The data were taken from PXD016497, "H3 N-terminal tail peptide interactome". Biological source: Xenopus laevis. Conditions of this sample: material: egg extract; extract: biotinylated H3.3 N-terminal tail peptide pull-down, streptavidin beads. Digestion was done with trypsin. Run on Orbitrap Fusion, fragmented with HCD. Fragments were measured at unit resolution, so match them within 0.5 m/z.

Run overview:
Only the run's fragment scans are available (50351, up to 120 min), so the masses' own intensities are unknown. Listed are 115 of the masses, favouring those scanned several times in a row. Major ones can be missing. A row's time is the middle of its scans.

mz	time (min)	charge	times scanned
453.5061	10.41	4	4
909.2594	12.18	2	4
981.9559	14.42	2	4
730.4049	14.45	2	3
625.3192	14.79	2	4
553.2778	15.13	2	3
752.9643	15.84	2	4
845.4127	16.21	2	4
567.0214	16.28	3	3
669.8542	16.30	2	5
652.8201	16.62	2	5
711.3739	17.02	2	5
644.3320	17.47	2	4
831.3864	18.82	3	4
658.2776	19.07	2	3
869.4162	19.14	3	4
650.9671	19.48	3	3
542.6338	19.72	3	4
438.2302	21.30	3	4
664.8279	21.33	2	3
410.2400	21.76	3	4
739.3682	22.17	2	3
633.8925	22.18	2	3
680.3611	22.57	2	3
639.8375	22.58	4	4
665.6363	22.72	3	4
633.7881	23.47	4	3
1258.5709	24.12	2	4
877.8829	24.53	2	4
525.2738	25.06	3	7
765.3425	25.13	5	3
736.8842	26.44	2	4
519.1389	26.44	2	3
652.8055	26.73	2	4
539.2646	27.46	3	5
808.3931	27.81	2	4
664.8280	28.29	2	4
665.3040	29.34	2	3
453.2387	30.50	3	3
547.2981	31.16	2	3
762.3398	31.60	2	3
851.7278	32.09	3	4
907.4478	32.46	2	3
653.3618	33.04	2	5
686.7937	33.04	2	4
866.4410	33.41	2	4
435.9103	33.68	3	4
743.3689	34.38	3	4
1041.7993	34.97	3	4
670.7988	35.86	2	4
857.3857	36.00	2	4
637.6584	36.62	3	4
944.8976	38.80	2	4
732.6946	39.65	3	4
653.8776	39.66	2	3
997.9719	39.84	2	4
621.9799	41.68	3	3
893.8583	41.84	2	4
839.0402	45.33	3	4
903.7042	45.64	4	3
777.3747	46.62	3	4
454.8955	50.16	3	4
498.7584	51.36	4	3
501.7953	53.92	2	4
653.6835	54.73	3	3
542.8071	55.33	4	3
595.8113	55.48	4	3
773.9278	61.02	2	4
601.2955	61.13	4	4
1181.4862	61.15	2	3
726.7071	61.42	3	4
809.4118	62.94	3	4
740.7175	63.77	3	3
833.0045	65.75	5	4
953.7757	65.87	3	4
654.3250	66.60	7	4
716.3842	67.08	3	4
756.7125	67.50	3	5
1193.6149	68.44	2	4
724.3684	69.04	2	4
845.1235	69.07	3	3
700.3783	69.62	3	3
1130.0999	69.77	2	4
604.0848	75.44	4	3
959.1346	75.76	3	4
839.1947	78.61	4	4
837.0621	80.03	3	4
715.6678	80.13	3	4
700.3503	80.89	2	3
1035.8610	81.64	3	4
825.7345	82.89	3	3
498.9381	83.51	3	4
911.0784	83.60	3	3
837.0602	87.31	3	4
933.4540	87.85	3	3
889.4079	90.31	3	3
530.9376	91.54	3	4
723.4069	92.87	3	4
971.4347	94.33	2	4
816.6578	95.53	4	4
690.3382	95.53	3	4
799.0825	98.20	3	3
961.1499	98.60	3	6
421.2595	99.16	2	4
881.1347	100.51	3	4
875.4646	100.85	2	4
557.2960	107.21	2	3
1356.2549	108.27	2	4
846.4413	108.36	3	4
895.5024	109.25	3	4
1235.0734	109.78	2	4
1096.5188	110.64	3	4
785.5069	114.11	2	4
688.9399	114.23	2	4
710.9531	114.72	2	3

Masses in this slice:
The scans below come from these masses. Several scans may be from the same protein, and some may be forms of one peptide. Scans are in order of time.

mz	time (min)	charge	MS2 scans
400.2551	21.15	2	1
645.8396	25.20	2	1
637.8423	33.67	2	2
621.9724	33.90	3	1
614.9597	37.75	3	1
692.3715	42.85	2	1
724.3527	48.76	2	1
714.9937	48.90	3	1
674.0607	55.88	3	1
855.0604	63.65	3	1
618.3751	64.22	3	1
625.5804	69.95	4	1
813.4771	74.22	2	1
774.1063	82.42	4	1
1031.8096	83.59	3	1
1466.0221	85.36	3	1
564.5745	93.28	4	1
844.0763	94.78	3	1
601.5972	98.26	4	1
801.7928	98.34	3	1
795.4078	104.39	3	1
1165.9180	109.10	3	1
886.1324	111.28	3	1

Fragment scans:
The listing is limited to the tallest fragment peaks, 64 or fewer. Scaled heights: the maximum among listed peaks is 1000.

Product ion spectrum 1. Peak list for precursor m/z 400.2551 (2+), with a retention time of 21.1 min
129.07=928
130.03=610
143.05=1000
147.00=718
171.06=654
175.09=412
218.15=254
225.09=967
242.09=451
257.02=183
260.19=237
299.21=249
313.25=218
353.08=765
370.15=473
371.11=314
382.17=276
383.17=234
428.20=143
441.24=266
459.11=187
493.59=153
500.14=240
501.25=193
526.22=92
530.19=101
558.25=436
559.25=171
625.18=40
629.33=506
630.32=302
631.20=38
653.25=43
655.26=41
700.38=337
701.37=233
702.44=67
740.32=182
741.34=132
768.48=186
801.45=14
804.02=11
Likeliest peptide: VAAGLQIK (confidence 0.99)
Ion assignments: 147.00 y1; 260.19 y2; 501.25 y4; 558.25 y5; 629.33 y6; 700.38 y7; 171.06 b2; 242.09 b3; 299.21 b4; 653.25 b7; 129.07 y1-H2O; 370.15 y3-H2O; 143.05 a2; 559.25 y5 13C

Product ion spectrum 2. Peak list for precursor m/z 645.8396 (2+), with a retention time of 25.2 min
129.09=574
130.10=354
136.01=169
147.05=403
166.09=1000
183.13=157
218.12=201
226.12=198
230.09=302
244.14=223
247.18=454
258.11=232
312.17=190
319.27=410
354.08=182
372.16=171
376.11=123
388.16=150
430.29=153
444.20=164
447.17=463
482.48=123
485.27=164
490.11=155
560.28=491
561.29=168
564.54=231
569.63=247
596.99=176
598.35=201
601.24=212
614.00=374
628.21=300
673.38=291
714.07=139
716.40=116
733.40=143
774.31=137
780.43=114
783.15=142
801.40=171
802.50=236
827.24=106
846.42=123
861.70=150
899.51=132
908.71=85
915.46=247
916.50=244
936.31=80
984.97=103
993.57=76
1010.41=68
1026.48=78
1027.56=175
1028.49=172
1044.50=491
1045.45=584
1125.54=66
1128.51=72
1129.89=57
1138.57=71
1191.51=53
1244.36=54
Likeliest peptide: VM(ox)ENQLLQTAK (confidence 0.99)
Ion assignments: 147.05 y1; 218.12 y2; 319.27 y3; 447.17 y4; 560.28 y5; 673.38 y6; 801.40 y7; 915.46 y8; 1044.50 y9; 1191.51 y10; 247.18 b2; 376.11 b3; 490.11 b4; 129.09 y1-H2O; 1026.48 y9-H2O; 601.24 b5-NH3; 561.29 y5 13C

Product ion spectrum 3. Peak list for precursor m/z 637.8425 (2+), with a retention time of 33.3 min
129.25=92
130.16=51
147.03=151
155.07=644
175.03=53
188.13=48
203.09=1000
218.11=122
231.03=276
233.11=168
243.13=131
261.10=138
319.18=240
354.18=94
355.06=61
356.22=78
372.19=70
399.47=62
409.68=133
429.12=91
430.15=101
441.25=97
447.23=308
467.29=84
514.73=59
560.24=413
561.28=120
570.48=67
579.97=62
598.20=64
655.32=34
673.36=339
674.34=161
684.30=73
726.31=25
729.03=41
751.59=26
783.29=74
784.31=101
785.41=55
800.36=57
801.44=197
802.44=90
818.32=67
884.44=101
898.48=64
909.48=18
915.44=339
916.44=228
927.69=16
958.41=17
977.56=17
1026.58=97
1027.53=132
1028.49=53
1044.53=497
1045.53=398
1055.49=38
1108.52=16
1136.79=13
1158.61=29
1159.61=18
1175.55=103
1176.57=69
Relative to scan 2, this peptide measures about 15.99 Da lighter. Shared peaks include scan 2's y2, y3, y4, y5, y6, y7, y8 and y9. Shifted by that mass: scan 2's b2 to 231.03, y10 to 1175.55.
Likeliest peptide: VMENQLLQTAK (confidence 0.99)
Ion assignments: 147.03 y1; 218.11 y2; 319.18 y3; 447.23 y4; 560.24 y5; 673.36 y6; 801.44 y7; 915.44 y8; 1044.53 y9; 1175.55 y10; 231.03 b2; 429.12 y4-H2O; 430.15 y4-NH3; 655.32 y6-H2O; 784.31 y7-NH3; 898.48 y8-NH3; 1026.58 y9-H2O; 1027.53 y9-NH3; 1158.61 y10-NH3; 203.09 a2; 800.36 a7; 561.28 y5 13C; 674.34 y6 13C; 785.41 y7-NH3 13C; 802.44 y7 13C; 916.44 y8 13C; 1028.49 y9-NH3 13C; 1045.53 y9 13C; 1159.61 y10-NH3 13C; 1176.57 y10 13C

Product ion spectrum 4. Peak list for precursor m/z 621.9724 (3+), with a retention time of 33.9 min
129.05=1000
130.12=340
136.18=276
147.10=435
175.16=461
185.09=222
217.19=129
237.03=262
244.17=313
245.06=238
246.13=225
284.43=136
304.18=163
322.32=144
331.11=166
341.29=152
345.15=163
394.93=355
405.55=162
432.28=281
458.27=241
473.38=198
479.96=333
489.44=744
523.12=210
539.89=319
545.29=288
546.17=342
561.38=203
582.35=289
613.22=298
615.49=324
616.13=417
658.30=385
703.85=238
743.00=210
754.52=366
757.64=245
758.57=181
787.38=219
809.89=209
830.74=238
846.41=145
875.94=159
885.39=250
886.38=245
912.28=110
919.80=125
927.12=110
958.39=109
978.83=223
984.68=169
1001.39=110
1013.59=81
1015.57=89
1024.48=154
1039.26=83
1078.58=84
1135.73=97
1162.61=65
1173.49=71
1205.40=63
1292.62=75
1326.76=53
Likeliest peptide: LDKTDEDEMELLKER (confidence 0.99)
Ion assignments: 175.16 y1; 304.18 y2; 432.28 y3; 658.30 y5; 787.38 y6; 1162.61 y9; 703.85 y11++; 754.52 y12++; 546.17 y13+++; 875.94 y14++; 458.27 b4; 545.29 y4 or a5; 616.13 parent-H2O+++

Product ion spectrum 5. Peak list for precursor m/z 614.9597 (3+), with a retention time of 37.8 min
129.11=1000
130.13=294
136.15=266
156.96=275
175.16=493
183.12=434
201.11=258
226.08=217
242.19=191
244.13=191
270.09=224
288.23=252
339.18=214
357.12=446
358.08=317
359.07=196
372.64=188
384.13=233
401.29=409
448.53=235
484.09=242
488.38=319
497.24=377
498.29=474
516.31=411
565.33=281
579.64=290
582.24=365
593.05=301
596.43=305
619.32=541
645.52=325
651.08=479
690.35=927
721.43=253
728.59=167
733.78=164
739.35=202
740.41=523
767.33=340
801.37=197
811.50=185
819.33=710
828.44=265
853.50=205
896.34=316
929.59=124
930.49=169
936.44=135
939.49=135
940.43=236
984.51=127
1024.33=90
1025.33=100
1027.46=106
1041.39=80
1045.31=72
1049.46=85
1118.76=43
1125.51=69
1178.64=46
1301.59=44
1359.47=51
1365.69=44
Likeliest peptide: ALGHSVSDEQEACDIIR (confidence 0.99)
Ion assignments: 175.16 y1; 288.23 y2; 401.29 y3; 201.11 y3++; 516.31 y4; 619.32 y5; 690.35 y6; 819.33 y7; 596.43 y10++; 242.19 b3; 565.33 b6; 767.33 b8; 384.13 b8++; 896.34 b9; 448.53 b9++; 1024.33 b10; 498.29 y4-H2O; 1359.47 y12-H2O; 1125.51 a11; 801.37 y14++ or y7-H2O

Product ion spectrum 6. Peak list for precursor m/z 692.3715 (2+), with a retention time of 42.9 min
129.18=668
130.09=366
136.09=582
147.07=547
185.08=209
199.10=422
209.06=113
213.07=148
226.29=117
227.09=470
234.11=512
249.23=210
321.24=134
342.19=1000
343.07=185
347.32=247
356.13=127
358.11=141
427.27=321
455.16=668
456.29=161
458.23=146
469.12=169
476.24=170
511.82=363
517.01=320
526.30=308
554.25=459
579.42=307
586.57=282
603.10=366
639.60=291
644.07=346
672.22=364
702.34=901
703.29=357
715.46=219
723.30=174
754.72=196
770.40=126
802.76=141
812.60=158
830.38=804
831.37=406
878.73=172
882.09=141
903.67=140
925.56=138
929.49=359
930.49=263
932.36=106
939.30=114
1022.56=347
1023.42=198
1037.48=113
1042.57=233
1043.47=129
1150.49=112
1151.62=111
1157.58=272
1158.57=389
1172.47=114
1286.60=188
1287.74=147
Likeliest peptide: PEDLVKPEELSK (confidence 0.99)
Ion assignments: 147.07 y1; 234.11 y2; 347.32 y3; 476.24 y4; 702.34 y6; 830.38 y7; 929.49 y8; 1042.57 y9; 1157.58 y10; 579.42 y10++; 1286.60 y11; 644.07 y11++; 227.09 b2; 342.19 b3; 455.16 b4; 554.25 b5; 1037.48 b9; 1150.49 b10; 458.23 y4-H2O; 209.06 b2-H2O; 199.10 a2; 526.30 a5; 456.29 b4 13C; 703.29 y6 13C; 831.37 y7 13C; 930.49 y8 13C; 1043.47 y9 13C; 1287.74 y11 13C

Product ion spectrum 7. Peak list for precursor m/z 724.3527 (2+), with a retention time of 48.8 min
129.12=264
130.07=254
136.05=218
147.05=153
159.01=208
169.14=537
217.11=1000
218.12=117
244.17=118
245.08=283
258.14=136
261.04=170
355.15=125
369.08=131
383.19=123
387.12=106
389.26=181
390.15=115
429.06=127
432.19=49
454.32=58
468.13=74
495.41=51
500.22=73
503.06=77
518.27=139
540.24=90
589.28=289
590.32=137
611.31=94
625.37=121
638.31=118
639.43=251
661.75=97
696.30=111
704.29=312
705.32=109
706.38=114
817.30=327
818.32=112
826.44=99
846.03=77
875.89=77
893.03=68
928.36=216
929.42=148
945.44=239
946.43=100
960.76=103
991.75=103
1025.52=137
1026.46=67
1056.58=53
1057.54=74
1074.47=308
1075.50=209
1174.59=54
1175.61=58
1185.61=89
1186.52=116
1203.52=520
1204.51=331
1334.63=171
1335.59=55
Likeliest peptide: IMEEQLDAELEK (confidence 0.99)
Ion assignments: 147.05 y1; 389.26 y3; 518.27 y4; 589.28 y5; 704.29 y6; 817.30 y7; 945.44 y8; 1074.47 y9; 1203.52 y10; 1334.63 y11; 245.08 b2; 503.06 b4; 129.12 y1-H2O; 258.14 y2-H2O; 500.22 y4-H2O; 1056.58 y9-H2O; 1057.54 y9-NH3; 1185.61 y10-H2O; 1186.52 y10-NH3; 217.11 a2; 590.32 y5 13C; 705.32 y6 13C; 818.32 y7 13C; 946.43 y8 13C; 1075.50 y9 13C; 1204.51 y10 13C; 1335.59 y11 13C

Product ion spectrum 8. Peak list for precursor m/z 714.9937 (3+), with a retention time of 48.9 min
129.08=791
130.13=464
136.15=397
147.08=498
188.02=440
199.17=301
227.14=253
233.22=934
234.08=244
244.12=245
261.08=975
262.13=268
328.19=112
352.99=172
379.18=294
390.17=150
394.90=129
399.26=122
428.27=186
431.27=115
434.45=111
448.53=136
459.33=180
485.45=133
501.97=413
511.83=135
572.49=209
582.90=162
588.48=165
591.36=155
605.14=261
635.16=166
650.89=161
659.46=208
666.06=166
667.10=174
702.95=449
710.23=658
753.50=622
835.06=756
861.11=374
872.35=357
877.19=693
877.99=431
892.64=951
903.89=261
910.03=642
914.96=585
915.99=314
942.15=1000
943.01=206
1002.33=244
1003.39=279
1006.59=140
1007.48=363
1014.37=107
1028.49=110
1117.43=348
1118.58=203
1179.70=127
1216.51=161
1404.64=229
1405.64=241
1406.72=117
Likeliest peptide: MEVDYTSTVDQRLPECEK (confidence 0.99)
Ion assignments: 147.08 y1; 379.18 y3; 605.14 y5; 1002.33 y8; 501.97 y8++; 1117.43 y9; 1216.51 y10; 659.46 y11++; 1404.64 y12; 702.95 y12++; 753.50 y13++; 835.06 y14++; 892.64 y15++; 942.15 y16++; 1006.59 y17++; 261.08 b2; 635.16 b11++; 129.08 y1-H2O; 233.22 a2; 136.15 Imm-Y; 1118.58 y9 13C; 1405.64 y12 13C

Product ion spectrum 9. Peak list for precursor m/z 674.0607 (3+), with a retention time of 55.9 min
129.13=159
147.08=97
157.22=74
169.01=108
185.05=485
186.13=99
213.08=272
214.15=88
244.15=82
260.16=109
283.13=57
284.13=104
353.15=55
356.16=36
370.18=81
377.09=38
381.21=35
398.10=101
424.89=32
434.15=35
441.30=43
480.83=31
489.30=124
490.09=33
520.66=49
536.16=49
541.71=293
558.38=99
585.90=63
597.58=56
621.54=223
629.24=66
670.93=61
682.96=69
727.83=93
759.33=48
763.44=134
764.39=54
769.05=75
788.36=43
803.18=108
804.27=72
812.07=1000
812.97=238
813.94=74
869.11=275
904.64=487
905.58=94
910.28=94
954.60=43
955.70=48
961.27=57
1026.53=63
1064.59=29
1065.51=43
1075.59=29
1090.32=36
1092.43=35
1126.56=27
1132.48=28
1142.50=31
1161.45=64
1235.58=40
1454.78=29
Relative to scan 1, this peptide measures about 1220.66 Da heavier. Recurring here: scan 1's y1, y2, y5 and y6.
Likeliest peptide: VLANPANSQVARVAAGLQIK (confidence 0.99)
Ion assignments: 147.08 y1; 260.16 y2; 558.38 y5; 629.24 y6; 955.70 y9; 1026.53 y10; 670.93 y13++; 1454.78 y14; 727.83 y14++; 763.44 y15++; 812.07 y16++; 541.71 y16+++; 869.11 y17++; 904.64 y18++; 961.27 y19++; 213.08 b2; 284.13 b3; 398.10 b4; 1065.51 b11; 129.13 y1-H2O; 381.21 b4-NH3; 185.05 a2; 370.18 y3-H2O or a4

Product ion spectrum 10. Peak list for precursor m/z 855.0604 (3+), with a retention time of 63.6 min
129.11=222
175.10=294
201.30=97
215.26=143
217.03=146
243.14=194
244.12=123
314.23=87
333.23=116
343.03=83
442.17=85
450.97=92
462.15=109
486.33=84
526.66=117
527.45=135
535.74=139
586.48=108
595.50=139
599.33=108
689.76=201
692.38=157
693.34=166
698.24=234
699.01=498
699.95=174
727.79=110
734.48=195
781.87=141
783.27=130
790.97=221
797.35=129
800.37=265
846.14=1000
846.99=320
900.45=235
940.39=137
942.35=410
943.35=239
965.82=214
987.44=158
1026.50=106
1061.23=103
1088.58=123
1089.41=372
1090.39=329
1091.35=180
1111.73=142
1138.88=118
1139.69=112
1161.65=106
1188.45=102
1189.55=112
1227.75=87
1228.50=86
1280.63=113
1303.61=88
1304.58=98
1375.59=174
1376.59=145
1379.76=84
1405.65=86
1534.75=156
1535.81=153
Likeliest peptide: ELREGSLDSTATDVFSYTEEGEK (confidence 0.98)
Ion assignments: 333.23 y3; 462.15 y4; 692.38 y6; 942.35 y8; 1089.41 y9; 1188.45 y10; 1303.61 y11; 243.14 b2; 900.45 b8; 450.97 b8++; 987.44 b9; 1088.58 b10; 1375.59 b13; 129.11 y1-H2O; 846.14 b16-H2O++; 943.35 y8 13C; 1376.59 b13 13C

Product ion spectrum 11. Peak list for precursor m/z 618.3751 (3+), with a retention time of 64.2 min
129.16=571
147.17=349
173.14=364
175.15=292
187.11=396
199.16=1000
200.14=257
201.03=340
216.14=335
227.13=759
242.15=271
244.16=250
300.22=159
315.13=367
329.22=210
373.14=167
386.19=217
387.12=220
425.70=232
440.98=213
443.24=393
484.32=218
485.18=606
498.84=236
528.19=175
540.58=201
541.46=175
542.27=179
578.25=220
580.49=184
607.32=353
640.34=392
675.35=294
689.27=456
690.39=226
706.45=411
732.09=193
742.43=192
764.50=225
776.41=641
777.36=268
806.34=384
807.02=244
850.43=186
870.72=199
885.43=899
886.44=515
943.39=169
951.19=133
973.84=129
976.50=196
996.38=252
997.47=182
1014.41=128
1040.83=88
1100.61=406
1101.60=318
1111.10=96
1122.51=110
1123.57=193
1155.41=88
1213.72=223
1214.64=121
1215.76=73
Likeliest peptide: LLVTNVLSQPLTEAKVK (confidence 0.99)
Ion assignments: 147.17 y1; 675.35 y6; 885.43 y8; 443.24 y8++; 1100.61 y10; 1213.72 y11; 607.32 y11++; 764.50 y14++; 870.72 y16++; 227.13 b2; 485.18 b9++; 199.16 a2; 640.34 b6 or b12++; 886.44 y8 13C; 1101.60 y10 13C; 1214.64 y11 13C

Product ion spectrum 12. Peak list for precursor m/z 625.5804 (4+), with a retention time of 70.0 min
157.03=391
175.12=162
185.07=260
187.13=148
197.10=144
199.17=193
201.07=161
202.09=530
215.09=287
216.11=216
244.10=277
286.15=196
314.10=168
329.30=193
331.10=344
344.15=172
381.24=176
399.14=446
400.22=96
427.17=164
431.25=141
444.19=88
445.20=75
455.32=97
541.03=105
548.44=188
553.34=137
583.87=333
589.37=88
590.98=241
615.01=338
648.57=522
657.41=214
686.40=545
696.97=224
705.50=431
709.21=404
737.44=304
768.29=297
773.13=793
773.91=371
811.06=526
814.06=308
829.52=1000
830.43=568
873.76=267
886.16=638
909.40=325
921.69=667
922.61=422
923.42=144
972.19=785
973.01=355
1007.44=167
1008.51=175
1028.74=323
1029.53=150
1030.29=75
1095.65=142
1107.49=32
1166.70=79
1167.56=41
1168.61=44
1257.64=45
Likeliest peptide: SNEILTAIIQGMRKEEPSNNVR (confidence 0.99)
Ion assignments: 175.12 y1; 589.37 y5; 686.40 y6; 709.21 y12++; 773.13 y13++; 829.52 y14++; 553.34 y14+++; 886.16 y15++; 921.69 y16++; 972.19 y17++; 648.57 y17+++; 1028.74 y18++; 202.09 b2; 331.10 b3; 444.19 b4; 157.03 y1-H2O; 185.07 b2-NH3; 314.10 b3-NH3; 427.17 b4-NH3; 705.50 b13-H2O++; 615.01 y16+++ or y10++

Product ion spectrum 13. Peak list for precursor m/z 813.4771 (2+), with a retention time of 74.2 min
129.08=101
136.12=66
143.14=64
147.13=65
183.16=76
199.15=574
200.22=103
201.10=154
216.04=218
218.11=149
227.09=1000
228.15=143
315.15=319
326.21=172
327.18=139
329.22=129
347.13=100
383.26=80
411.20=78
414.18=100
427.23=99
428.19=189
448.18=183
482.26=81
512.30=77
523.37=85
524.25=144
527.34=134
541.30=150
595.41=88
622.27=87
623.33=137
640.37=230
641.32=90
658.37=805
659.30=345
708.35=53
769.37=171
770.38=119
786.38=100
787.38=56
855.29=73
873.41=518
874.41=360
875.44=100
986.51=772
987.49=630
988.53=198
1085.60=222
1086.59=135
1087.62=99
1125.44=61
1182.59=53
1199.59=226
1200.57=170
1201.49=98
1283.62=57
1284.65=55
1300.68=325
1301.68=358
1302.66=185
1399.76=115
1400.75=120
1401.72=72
Relative to scan 11, this peptide measures about 227.16 Da lighter. Shared peaks include that scan's b2 and y1. Moved by the same mass: that scan's y6 to 448.18 (y4 here), y8 to 658.37 (y6 here), y10 to 873.41 (y8 here), y11 to 986.51 (y9 here).
Likeliest peptide: LLVTNVLSQPLTEAK (confidence 0.99)
Ion assignments: 147.13 y1; 218.11 y2; 347.13 y3; 448.18 y4; 658.37 y6; 786.38 y7; 873.41 y8; 986.51 y9; 1085.60 y10; 1199.59 y11; 1300.68 y12; 1399.76 y13; 227.09 b2; 326.21 b3; 427.23 b4; 541.30 b5; 640.37 b6; 129.08 y1-H2O; 201.10 y2-NH3; 329.22 y3-H2O; 769.37 y7-NH3; 855.29 y8-H2O; 428.19 y8-H2O++; 1182.59 y11-NH3; 1283.62 y12-NH3; 523.37 b5-H2O; 524.25 b5-NH3; 622.27 b6-H2O; 623.33 b6-NH3; 199.15 a2; 659.30 y6 13C; 787.38 y7 13C; 874.41 y8 13C; 1086.59 y10 13C; 1200.57 y11 13C; 1284.65 y12-NH3 13C; 1400.75 y13 13C

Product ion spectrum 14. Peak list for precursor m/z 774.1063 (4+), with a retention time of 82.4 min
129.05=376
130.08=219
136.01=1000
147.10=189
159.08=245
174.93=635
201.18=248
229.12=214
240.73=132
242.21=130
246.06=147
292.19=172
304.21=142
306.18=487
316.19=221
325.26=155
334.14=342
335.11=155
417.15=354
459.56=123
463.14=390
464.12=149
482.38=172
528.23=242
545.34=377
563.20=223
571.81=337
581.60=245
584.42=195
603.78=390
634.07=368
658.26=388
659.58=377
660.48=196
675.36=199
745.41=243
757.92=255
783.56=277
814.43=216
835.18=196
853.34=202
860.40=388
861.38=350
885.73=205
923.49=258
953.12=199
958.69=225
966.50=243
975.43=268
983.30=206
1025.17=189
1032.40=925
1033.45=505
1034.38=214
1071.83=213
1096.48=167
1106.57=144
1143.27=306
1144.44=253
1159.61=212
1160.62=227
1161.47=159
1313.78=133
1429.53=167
Likeliest peptide: FWEVISDEHGIDPTGSYQGDSDLQLER (confidence 0.99)
Ion assignments: 174.93 y1; 304.21 y2; 417.15 y3; 545.34 y4; 658.26 y5; 860.40 y7; 975.43 y8; 1032.40 y9; 1160.62 y10; 334.14 b2; 463.14 b3; 675.36 b5; 885.73 b16++; 528.23 y4-NH3; 306.18 a2; 136.01 Imm-Y; 159.08 Imm-W; 464.12 b3 13C; 1033.45 y9 13C; 1161.47 y10 13C

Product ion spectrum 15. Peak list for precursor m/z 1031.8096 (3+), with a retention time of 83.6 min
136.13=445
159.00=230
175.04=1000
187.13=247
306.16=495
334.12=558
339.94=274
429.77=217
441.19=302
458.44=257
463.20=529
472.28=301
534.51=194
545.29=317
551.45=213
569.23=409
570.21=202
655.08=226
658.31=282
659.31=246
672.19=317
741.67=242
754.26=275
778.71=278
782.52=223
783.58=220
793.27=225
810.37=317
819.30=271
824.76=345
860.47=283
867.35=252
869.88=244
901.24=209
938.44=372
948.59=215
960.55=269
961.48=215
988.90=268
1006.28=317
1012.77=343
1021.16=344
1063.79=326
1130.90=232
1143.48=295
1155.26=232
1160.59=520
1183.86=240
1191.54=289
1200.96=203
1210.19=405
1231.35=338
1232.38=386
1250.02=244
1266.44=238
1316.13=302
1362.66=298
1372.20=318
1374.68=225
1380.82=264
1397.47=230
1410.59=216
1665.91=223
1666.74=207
Same neutral mass as scan 14, at another charge. The peaks in common include scan 14's b2, b3, y1, y4, y5, y7 and y10.
Likeliest peptide: FWEVISDEHGIDPTGSYQGDSDLQLER (confidence 0.99)
Ion assignments: 175.04 y1; 545.29 y4; 658.31 y5; 860.47 y7; 1160.59 y10; 1410.59 y12; 1210.19 y22++; 1316.13 y24++; 1380.82 y25++; 334.12 b2; 463.20 b3; 1006.28 b8; 1143.48 b9; 1200.96 y22-H2O++; 754.26 b13-H2O++; 306.16 a2; 136.13 Imm-Y; 159.00 Imm-W

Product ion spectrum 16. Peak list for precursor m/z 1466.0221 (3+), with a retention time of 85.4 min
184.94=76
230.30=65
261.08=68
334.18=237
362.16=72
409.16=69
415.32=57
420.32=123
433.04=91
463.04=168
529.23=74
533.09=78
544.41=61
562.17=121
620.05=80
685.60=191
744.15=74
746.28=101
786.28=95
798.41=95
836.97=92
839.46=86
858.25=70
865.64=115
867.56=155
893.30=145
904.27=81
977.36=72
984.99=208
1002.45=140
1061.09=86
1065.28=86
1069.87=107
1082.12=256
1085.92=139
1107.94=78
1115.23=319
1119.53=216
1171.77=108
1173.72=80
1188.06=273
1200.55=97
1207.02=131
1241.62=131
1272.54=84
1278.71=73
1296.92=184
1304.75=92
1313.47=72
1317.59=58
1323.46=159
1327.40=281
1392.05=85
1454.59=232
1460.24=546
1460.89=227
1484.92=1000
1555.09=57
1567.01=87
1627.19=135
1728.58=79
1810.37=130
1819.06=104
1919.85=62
Likeliest peptide: FWEVISDEHGIDPTGAYHGDSDLQLERINVYYNEATGGK (confidence 0.90)
Ion assignments: 261.08 y3; 362.16 y4; 433.04 y5; 839.46 y8; 420.32 y8++; 1002.45 y9; 1085.92 y19++; 1171.77 y21++; 1627.19 y30++; 1241.62 y34+++; 334.18 b2; 463.04 b3; 1200.55 b10; 1313.47 b11; 1392.05 b25++; 415.32 y5-H2O; 562.17 b4 or y6; 1484.92 y27++ or y13; 1460.24 parent-H2O+++

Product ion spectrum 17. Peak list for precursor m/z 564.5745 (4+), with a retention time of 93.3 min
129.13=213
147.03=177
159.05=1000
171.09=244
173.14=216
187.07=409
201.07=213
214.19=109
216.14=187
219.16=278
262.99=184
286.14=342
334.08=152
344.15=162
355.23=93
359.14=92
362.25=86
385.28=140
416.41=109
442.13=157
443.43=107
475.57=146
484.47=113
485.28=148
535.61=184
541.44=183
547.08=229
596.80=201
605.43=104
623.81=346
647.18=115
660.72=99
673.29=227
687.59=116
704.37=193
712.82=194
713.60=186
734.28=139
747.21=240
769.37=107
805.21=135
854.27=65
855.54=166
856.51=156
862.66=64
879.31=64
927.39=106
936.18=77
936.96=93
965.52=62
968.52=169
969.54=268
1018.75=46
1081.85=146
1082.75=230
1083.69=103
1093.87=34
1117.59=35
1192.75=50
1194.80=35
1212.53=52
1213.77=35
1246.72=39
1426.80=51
Likeliest peptide: SVVVFDALSQQILATLKGHTK (confidence 0.99)
Ion assignments: 147.03 y1; 442.13 y4; 855.54 y8; 968.52 y9; 541.44 y10++; 605.43 y11++; 712.82 y13++; 769.37 y14++; 805.21 y15++; 862.66 y16++; 187.07 b2; 286.14 b3; 647.18 b6; 1192.75 y11-NH3; 159.05 a2; 385.28 y3 or b4

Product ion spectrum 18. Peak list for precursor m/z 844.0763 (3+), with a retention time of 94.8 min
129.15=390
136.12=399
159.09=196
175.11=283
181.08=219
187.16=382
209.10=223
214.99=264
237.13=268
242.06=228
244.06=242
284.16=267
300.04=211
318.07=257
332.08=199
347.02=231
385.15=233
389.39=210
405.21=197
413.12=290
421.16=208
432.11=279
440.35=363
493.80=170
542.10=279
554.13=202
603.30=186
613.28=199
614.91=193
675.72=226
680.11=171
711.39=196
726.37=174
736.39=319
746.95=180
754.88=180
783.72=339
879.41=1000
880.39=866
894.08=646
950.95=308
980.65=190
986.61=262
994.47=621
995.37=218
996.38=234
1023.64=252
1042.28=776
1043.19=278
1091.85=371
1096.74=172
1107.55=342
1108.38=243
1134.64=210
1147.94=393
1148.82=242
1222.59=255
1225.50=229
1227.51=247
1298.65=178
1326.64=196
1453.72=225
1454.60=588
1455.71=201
Likeliest peptide: ESTLEAIGYICQDIDPEQLQHK (confidence 0.99)
Ion assignments: 284.16 y2; 879.41 y7; 440.35 y7++; 994.47 y8; 1107.55 y9; 1222.59 y10; 675.72 y11++; 1453.72 y12; 783.72 y13++; 894.08 y15++; 950.95 y16++; 318.07 b3; 129.15 y1-H2O; 300.04 b3-H2O; 413.12 b4-H2O; 613.28 b6-H2O; 726.37 b7-H2O; 136.12 Imm-Y; 995.37 y8 13C; 1108.38 y9 13C

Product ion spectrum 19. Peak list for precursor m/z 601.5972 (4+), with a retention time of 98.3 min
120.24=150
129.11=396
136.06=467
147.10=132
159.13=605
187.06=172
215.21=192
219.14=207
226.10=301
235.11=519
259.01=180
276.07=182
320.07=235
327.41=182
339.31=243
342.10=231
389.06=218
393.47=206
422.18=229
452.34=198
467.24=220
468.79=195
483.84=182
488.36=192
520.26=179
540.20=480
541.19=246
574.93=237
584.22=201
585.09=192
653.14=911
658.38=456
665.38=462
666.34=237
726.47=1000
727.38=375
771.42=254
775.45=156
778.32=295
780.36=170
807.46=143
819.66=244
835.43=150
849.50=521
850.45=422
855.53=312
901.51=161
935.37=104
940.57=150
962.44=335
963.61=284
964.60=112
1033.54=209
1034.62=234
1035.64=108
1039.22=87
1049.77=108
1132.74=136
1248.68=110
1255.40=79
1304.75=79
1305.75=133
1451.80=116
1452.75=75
Likeliest peptide: SVKPQILSVFGDVALAIGGEFKK (confidence 0.99)
Ion assignments: 147.10 y1; 422.18 y3; 276.07 y4++; 665.38 y6; 778.32 y7; 849.50 y8; 962.44 y9; 1033.54 y10; 1132.74 y11; 1304.75 y13; 1451.80 y14; 726.47 y14++; 819.66 y16++; 187.06 b2; 540.20 b5; 327.41 b6++; 129.11 y1-H2O; 835.43 b8-H2O; 935.37 b9-NH3; 159.13 a2; 653.14 y13++ or b6; 666.34 y6 13C; 1452.75 y14 13C

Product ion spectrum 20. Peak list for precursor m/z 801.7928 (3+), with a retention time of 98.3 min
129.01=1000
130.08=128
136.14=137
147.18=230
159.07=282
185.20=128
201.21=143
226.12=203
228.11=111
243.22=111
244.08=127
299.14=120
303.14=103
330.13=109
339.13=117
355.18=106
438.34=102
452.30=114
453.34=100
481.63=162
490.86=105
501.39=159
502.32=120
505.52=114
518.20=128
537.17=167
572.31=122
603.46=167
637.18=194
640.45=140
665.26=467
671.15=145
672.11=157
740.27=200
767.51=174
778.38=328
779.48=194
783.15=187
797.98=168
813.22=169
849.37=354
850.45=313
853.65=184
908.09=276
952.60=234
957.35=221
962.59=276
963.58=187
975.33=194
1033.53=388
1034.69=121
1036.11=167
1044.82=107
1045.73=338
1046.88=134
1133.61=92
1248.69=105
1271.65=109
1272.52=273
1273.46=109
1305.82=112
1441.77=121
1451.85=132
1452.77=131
The same neutral mass as scan 19, at another charge and at about the same time. Shared peaks include scan 19's y1, y6, y7, y8, y9, y10 and y14.
Likeliest peptide: SVKPQILSVFGDVALAIGGEFKK (confidence 0.90)
Ion assignments: 147.18 y1; 665.26 y6; 778.38 y7; 849.37 y8; 962.59 y9; 1033.53 y10; 1451.85 y14; 853.65 b8; 952.60 b9; 1271.65 b12; 1441.77 b14; 129.01 y1-H2O; 159.07 a2; 779.48 y7 13C; 963.58 y9 13C; 1034.69 y10 13C; 1452.77 y14 13C

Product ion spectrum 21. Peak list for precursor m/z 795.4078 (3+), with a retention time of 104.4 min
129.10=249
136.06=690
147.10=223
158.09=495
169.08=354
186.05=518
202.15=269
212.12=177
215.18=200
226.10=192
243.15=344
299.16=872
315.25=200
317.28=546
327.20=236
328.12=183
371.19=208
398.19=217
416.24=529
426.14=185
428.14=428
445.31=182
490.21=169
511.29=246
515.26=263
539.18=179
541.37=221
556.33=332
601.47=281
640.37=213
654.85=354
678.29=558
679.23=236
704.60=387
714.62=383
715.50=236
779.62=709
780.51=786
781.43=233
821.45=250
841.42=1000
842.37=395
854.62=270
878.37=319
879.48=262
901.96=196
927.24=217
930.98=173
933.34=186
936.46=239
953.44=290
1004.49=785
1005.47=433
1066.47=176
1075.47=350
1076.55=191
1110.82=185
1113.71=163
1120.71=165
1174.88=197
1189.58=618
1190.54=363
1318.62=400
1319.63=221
Likeliest peptide: NALEQPVSNLENAYYYVVGLK (confidence 0.99)
Ion assignments: 147.10 y1; 317.28 y3; 416.24 y4; 515.26 y5; 678.29 y6; 841.42 y7; 1004.49 y8; 1075.47 y9; 1189.58 y10; 1318.62 y11; 186.05 b2; 299.16 b3; 428.14 b4; 556.33 b5; 327.20 b6++; 953.44 b9; 1066.47 b10; 129.10 y1-H2O; 243.15 y2-NH3; 398.19 y4-H2O; 539.18 b5-NH3; 821.45 b8-H2O; 936.46 b9-NH3; 158.09 a2; 136.06 Imm-Y; 679.23 y6 13C; 842.37 y7 13C; 1005.47 y8 13C; 1076.55 y9 13C; 1190.54 y10 13C; 1319.63 y11 13C

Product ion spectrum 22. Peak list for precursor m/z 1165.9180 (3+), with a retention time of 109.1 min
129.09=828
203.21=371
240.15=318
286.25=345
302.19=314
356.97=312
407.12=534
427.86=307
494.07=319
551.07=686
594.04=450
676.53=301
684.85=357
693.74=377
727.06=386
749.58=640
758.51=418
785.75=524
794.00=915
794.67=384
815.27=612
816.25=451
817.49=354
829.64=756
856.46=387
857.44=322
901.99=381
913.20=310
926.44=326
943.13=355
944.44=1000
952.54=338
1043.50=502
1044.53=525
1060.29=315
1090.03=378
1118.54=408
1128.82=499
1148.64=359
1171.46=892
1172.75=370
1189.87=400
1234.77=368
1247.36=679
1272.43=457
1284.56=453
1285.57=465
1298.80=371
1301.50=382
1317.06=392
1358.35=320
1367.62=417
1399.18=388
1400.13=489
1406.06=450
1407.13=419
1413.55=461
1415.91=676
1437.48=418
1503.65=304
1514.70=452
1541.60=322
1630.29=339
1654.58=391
Likeliest peptide: TLAAIKEQSEDVTEAAAILQELQVETYGSMEK (confidence 0.99)
Ion assignments: 407.12 y3; 494.07 y4; 551.07 y5; 815.27 y7; 944.44 y8; 1043.50 y9; 1171.46 y10; 1284.56 y11; 1413.55 y12; 1541.60 y13; 286.25 b3; 1285.57 b12; 693.74 b13++; 758.51 b14++; 794.00 b15++; 829.64 b16++

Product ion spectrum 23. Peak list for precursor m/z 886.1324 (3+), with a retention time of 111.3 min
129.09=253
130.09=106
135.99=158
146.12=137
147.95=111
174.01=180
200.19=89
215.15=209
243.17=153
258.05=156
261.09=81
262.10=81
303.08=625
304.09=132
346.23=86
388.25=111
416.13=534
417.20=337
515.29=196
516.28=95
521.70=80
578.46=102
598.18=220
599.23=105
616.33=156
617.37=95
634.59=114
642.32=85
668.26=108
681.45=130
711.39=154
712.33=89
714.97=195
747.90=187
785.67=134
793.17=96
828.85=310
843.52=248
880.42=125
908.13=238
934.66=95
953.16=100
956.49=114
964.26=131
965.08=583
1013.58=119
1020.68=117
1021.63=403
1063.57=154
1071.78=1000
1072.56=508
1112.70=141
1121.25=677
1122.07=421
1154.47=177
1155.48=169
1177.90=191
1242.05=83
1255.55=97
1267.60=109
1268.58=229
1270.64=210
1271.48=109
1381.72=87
Likeliest peptide: (ac)-MELVTILEKTVSPDRNELEAAQK (confidence 0.98)
Ion assignments: 346.23 y3; 417.20 y4; 1270.64 y11; 843.52 y15++; 908.13 y16++; 1071.78 y19++; 714.97 y19+++; 1121.25 y20++; 1177.90 y21++; 785.67 y21+++; 1242.05 y22++; 828.85 y22+++; 174.01 b1; 303.08 b2; 416.13 b3; 515.29 b4; 616.33 b5; 1255.55 b22++; 129.09 y1-H2O; 642.32 y6-NH3; 598.18 b5-H2O; 711.39 b6-H2O; 146.12 a1; 388.25 a3; 880.42 parent-H2O+++; 599.23 b5-H2O 13C; 712.33 b6-H2O 13C; 1271.48 y11 13C

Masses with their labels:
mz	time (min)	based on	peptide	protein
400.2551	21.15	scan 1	VAAGLQIK	kpnb1
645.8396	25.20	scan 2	VM(ox)ENQLLQTAK	txndc9.L
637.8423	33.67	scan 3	VMENQLLQTAK	txndc9.L
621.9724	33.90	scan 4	LDKTDEDEMELLKER	txndc9.L
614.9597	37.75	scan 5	ALGHSVSDEQEACDIIR	rpn2.S
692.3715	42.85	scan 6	PEDLVKPEELSK	Pre-mRNA-processing factor 19 (A0A1L8FFG3)
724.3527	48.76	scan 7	IMEEQLDAELEK	txndc9.L
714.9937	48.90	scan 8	MEVDYTSTVDQRLPECEK	26S proteasome non-ATPase regulatory subunit 12 (A0A974BYQ1)
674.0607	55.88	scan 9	VLANPANSQVARVAAGLQIK	kpnb1
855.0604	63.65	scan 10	ELREGSLDSTATDVFSYTEEGEK	26S proteasome non-ATPase regulatory subunit 12 (A0A974BYQ1)
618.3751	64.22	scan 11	LLVTNVLSQPLTEAKVK	rpn2.S
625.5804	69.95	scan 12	SNEILTAIIQGMRKEEPSNNVR	kpnb1
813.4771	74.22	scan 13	LLVTNVLSQPLTEAK	rpn2.S
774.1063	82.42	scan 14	FWEVISDEHGIDPTGSYQGDSDLQLER	a variant or close relative of tubb4
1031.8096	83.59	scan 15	FWEVISDEHGIDPTGSYQGDSDLQLER	a variant or close relative of tubb4
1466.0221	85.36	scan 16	FWEVISDEHGIDPTGAYHGDSDLQLERINVYYNEATGGK	tubb4
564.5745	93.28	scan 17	SVVVFDALSQQILATLKGHTK	Pre-mRNA-processing factor 19 (A0A1L8FFG3)
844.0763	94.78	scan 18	ESTLEAIGYICQDIDPEQLQHK	kpnb1
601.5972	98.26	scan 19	SVKPQILSVFGDVALAIGGEFKK	kpnb1
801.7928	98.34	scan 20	SVKPQILSVFGDVALAIGGEFKK	kpnb1
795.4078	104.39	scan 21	NALEQPVSNLENAYYYVVGLK	rpn2.S
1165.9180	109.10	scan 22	TLAAIKEQSEDVTEAAAILQELQVETYGSMEK	26S proteasome non-ATPase regulatory subunit 12 (A0A974BYQ1)
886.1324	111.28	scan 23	(ac)-MELVTILEKTVSPDRNELEAAQK	kpnb1

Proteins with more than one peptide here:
- Scans 1, 9, 12, 18, 19, 20 and 23: 6 peptides of Importin subunit beta (kpnb1, P52297). These scans cover residues 1-23, 43-62, 148-191 and 708-730 of its 876 residues.
- Scans 2, 3, 4 and 7: 3 peptides of Thioredoxin domain-containing protein 9 (txndc9.L, Q7SYR8). These scans cover residues 13-50 of its 226 residues.
- Scans 5, 11, 13 and 21: 4 peptides of Dolichyl-diphosphooligosaccharide--protein glycosyltransferase subunit 2 (rpn2.S, A0A8J0TXB6). These scans cover residues 45-82 and 296-312 of its 650 residues.
- Scans 6 and 17: 2 peptides of Pre-mRNA-processing factor 19 (LOC108697536, A0A1L8FFG3). These scans cover residues 195-206 and 245-265 of its 504 residues.
- Scans 8, 10 and 22: 3 peptides of 26S proteasome non-ATPase regulatory subunit 12 (XELAEV_18044260mg, A0A974BYQ1). These scans cover residues 15-32, 147-178 and 326-348 of its 455 residues.
- Scans 14, 15 and 16: 2 peptides of Tubulin beta-4 chain (tubb4, P30883) or of its close relatives.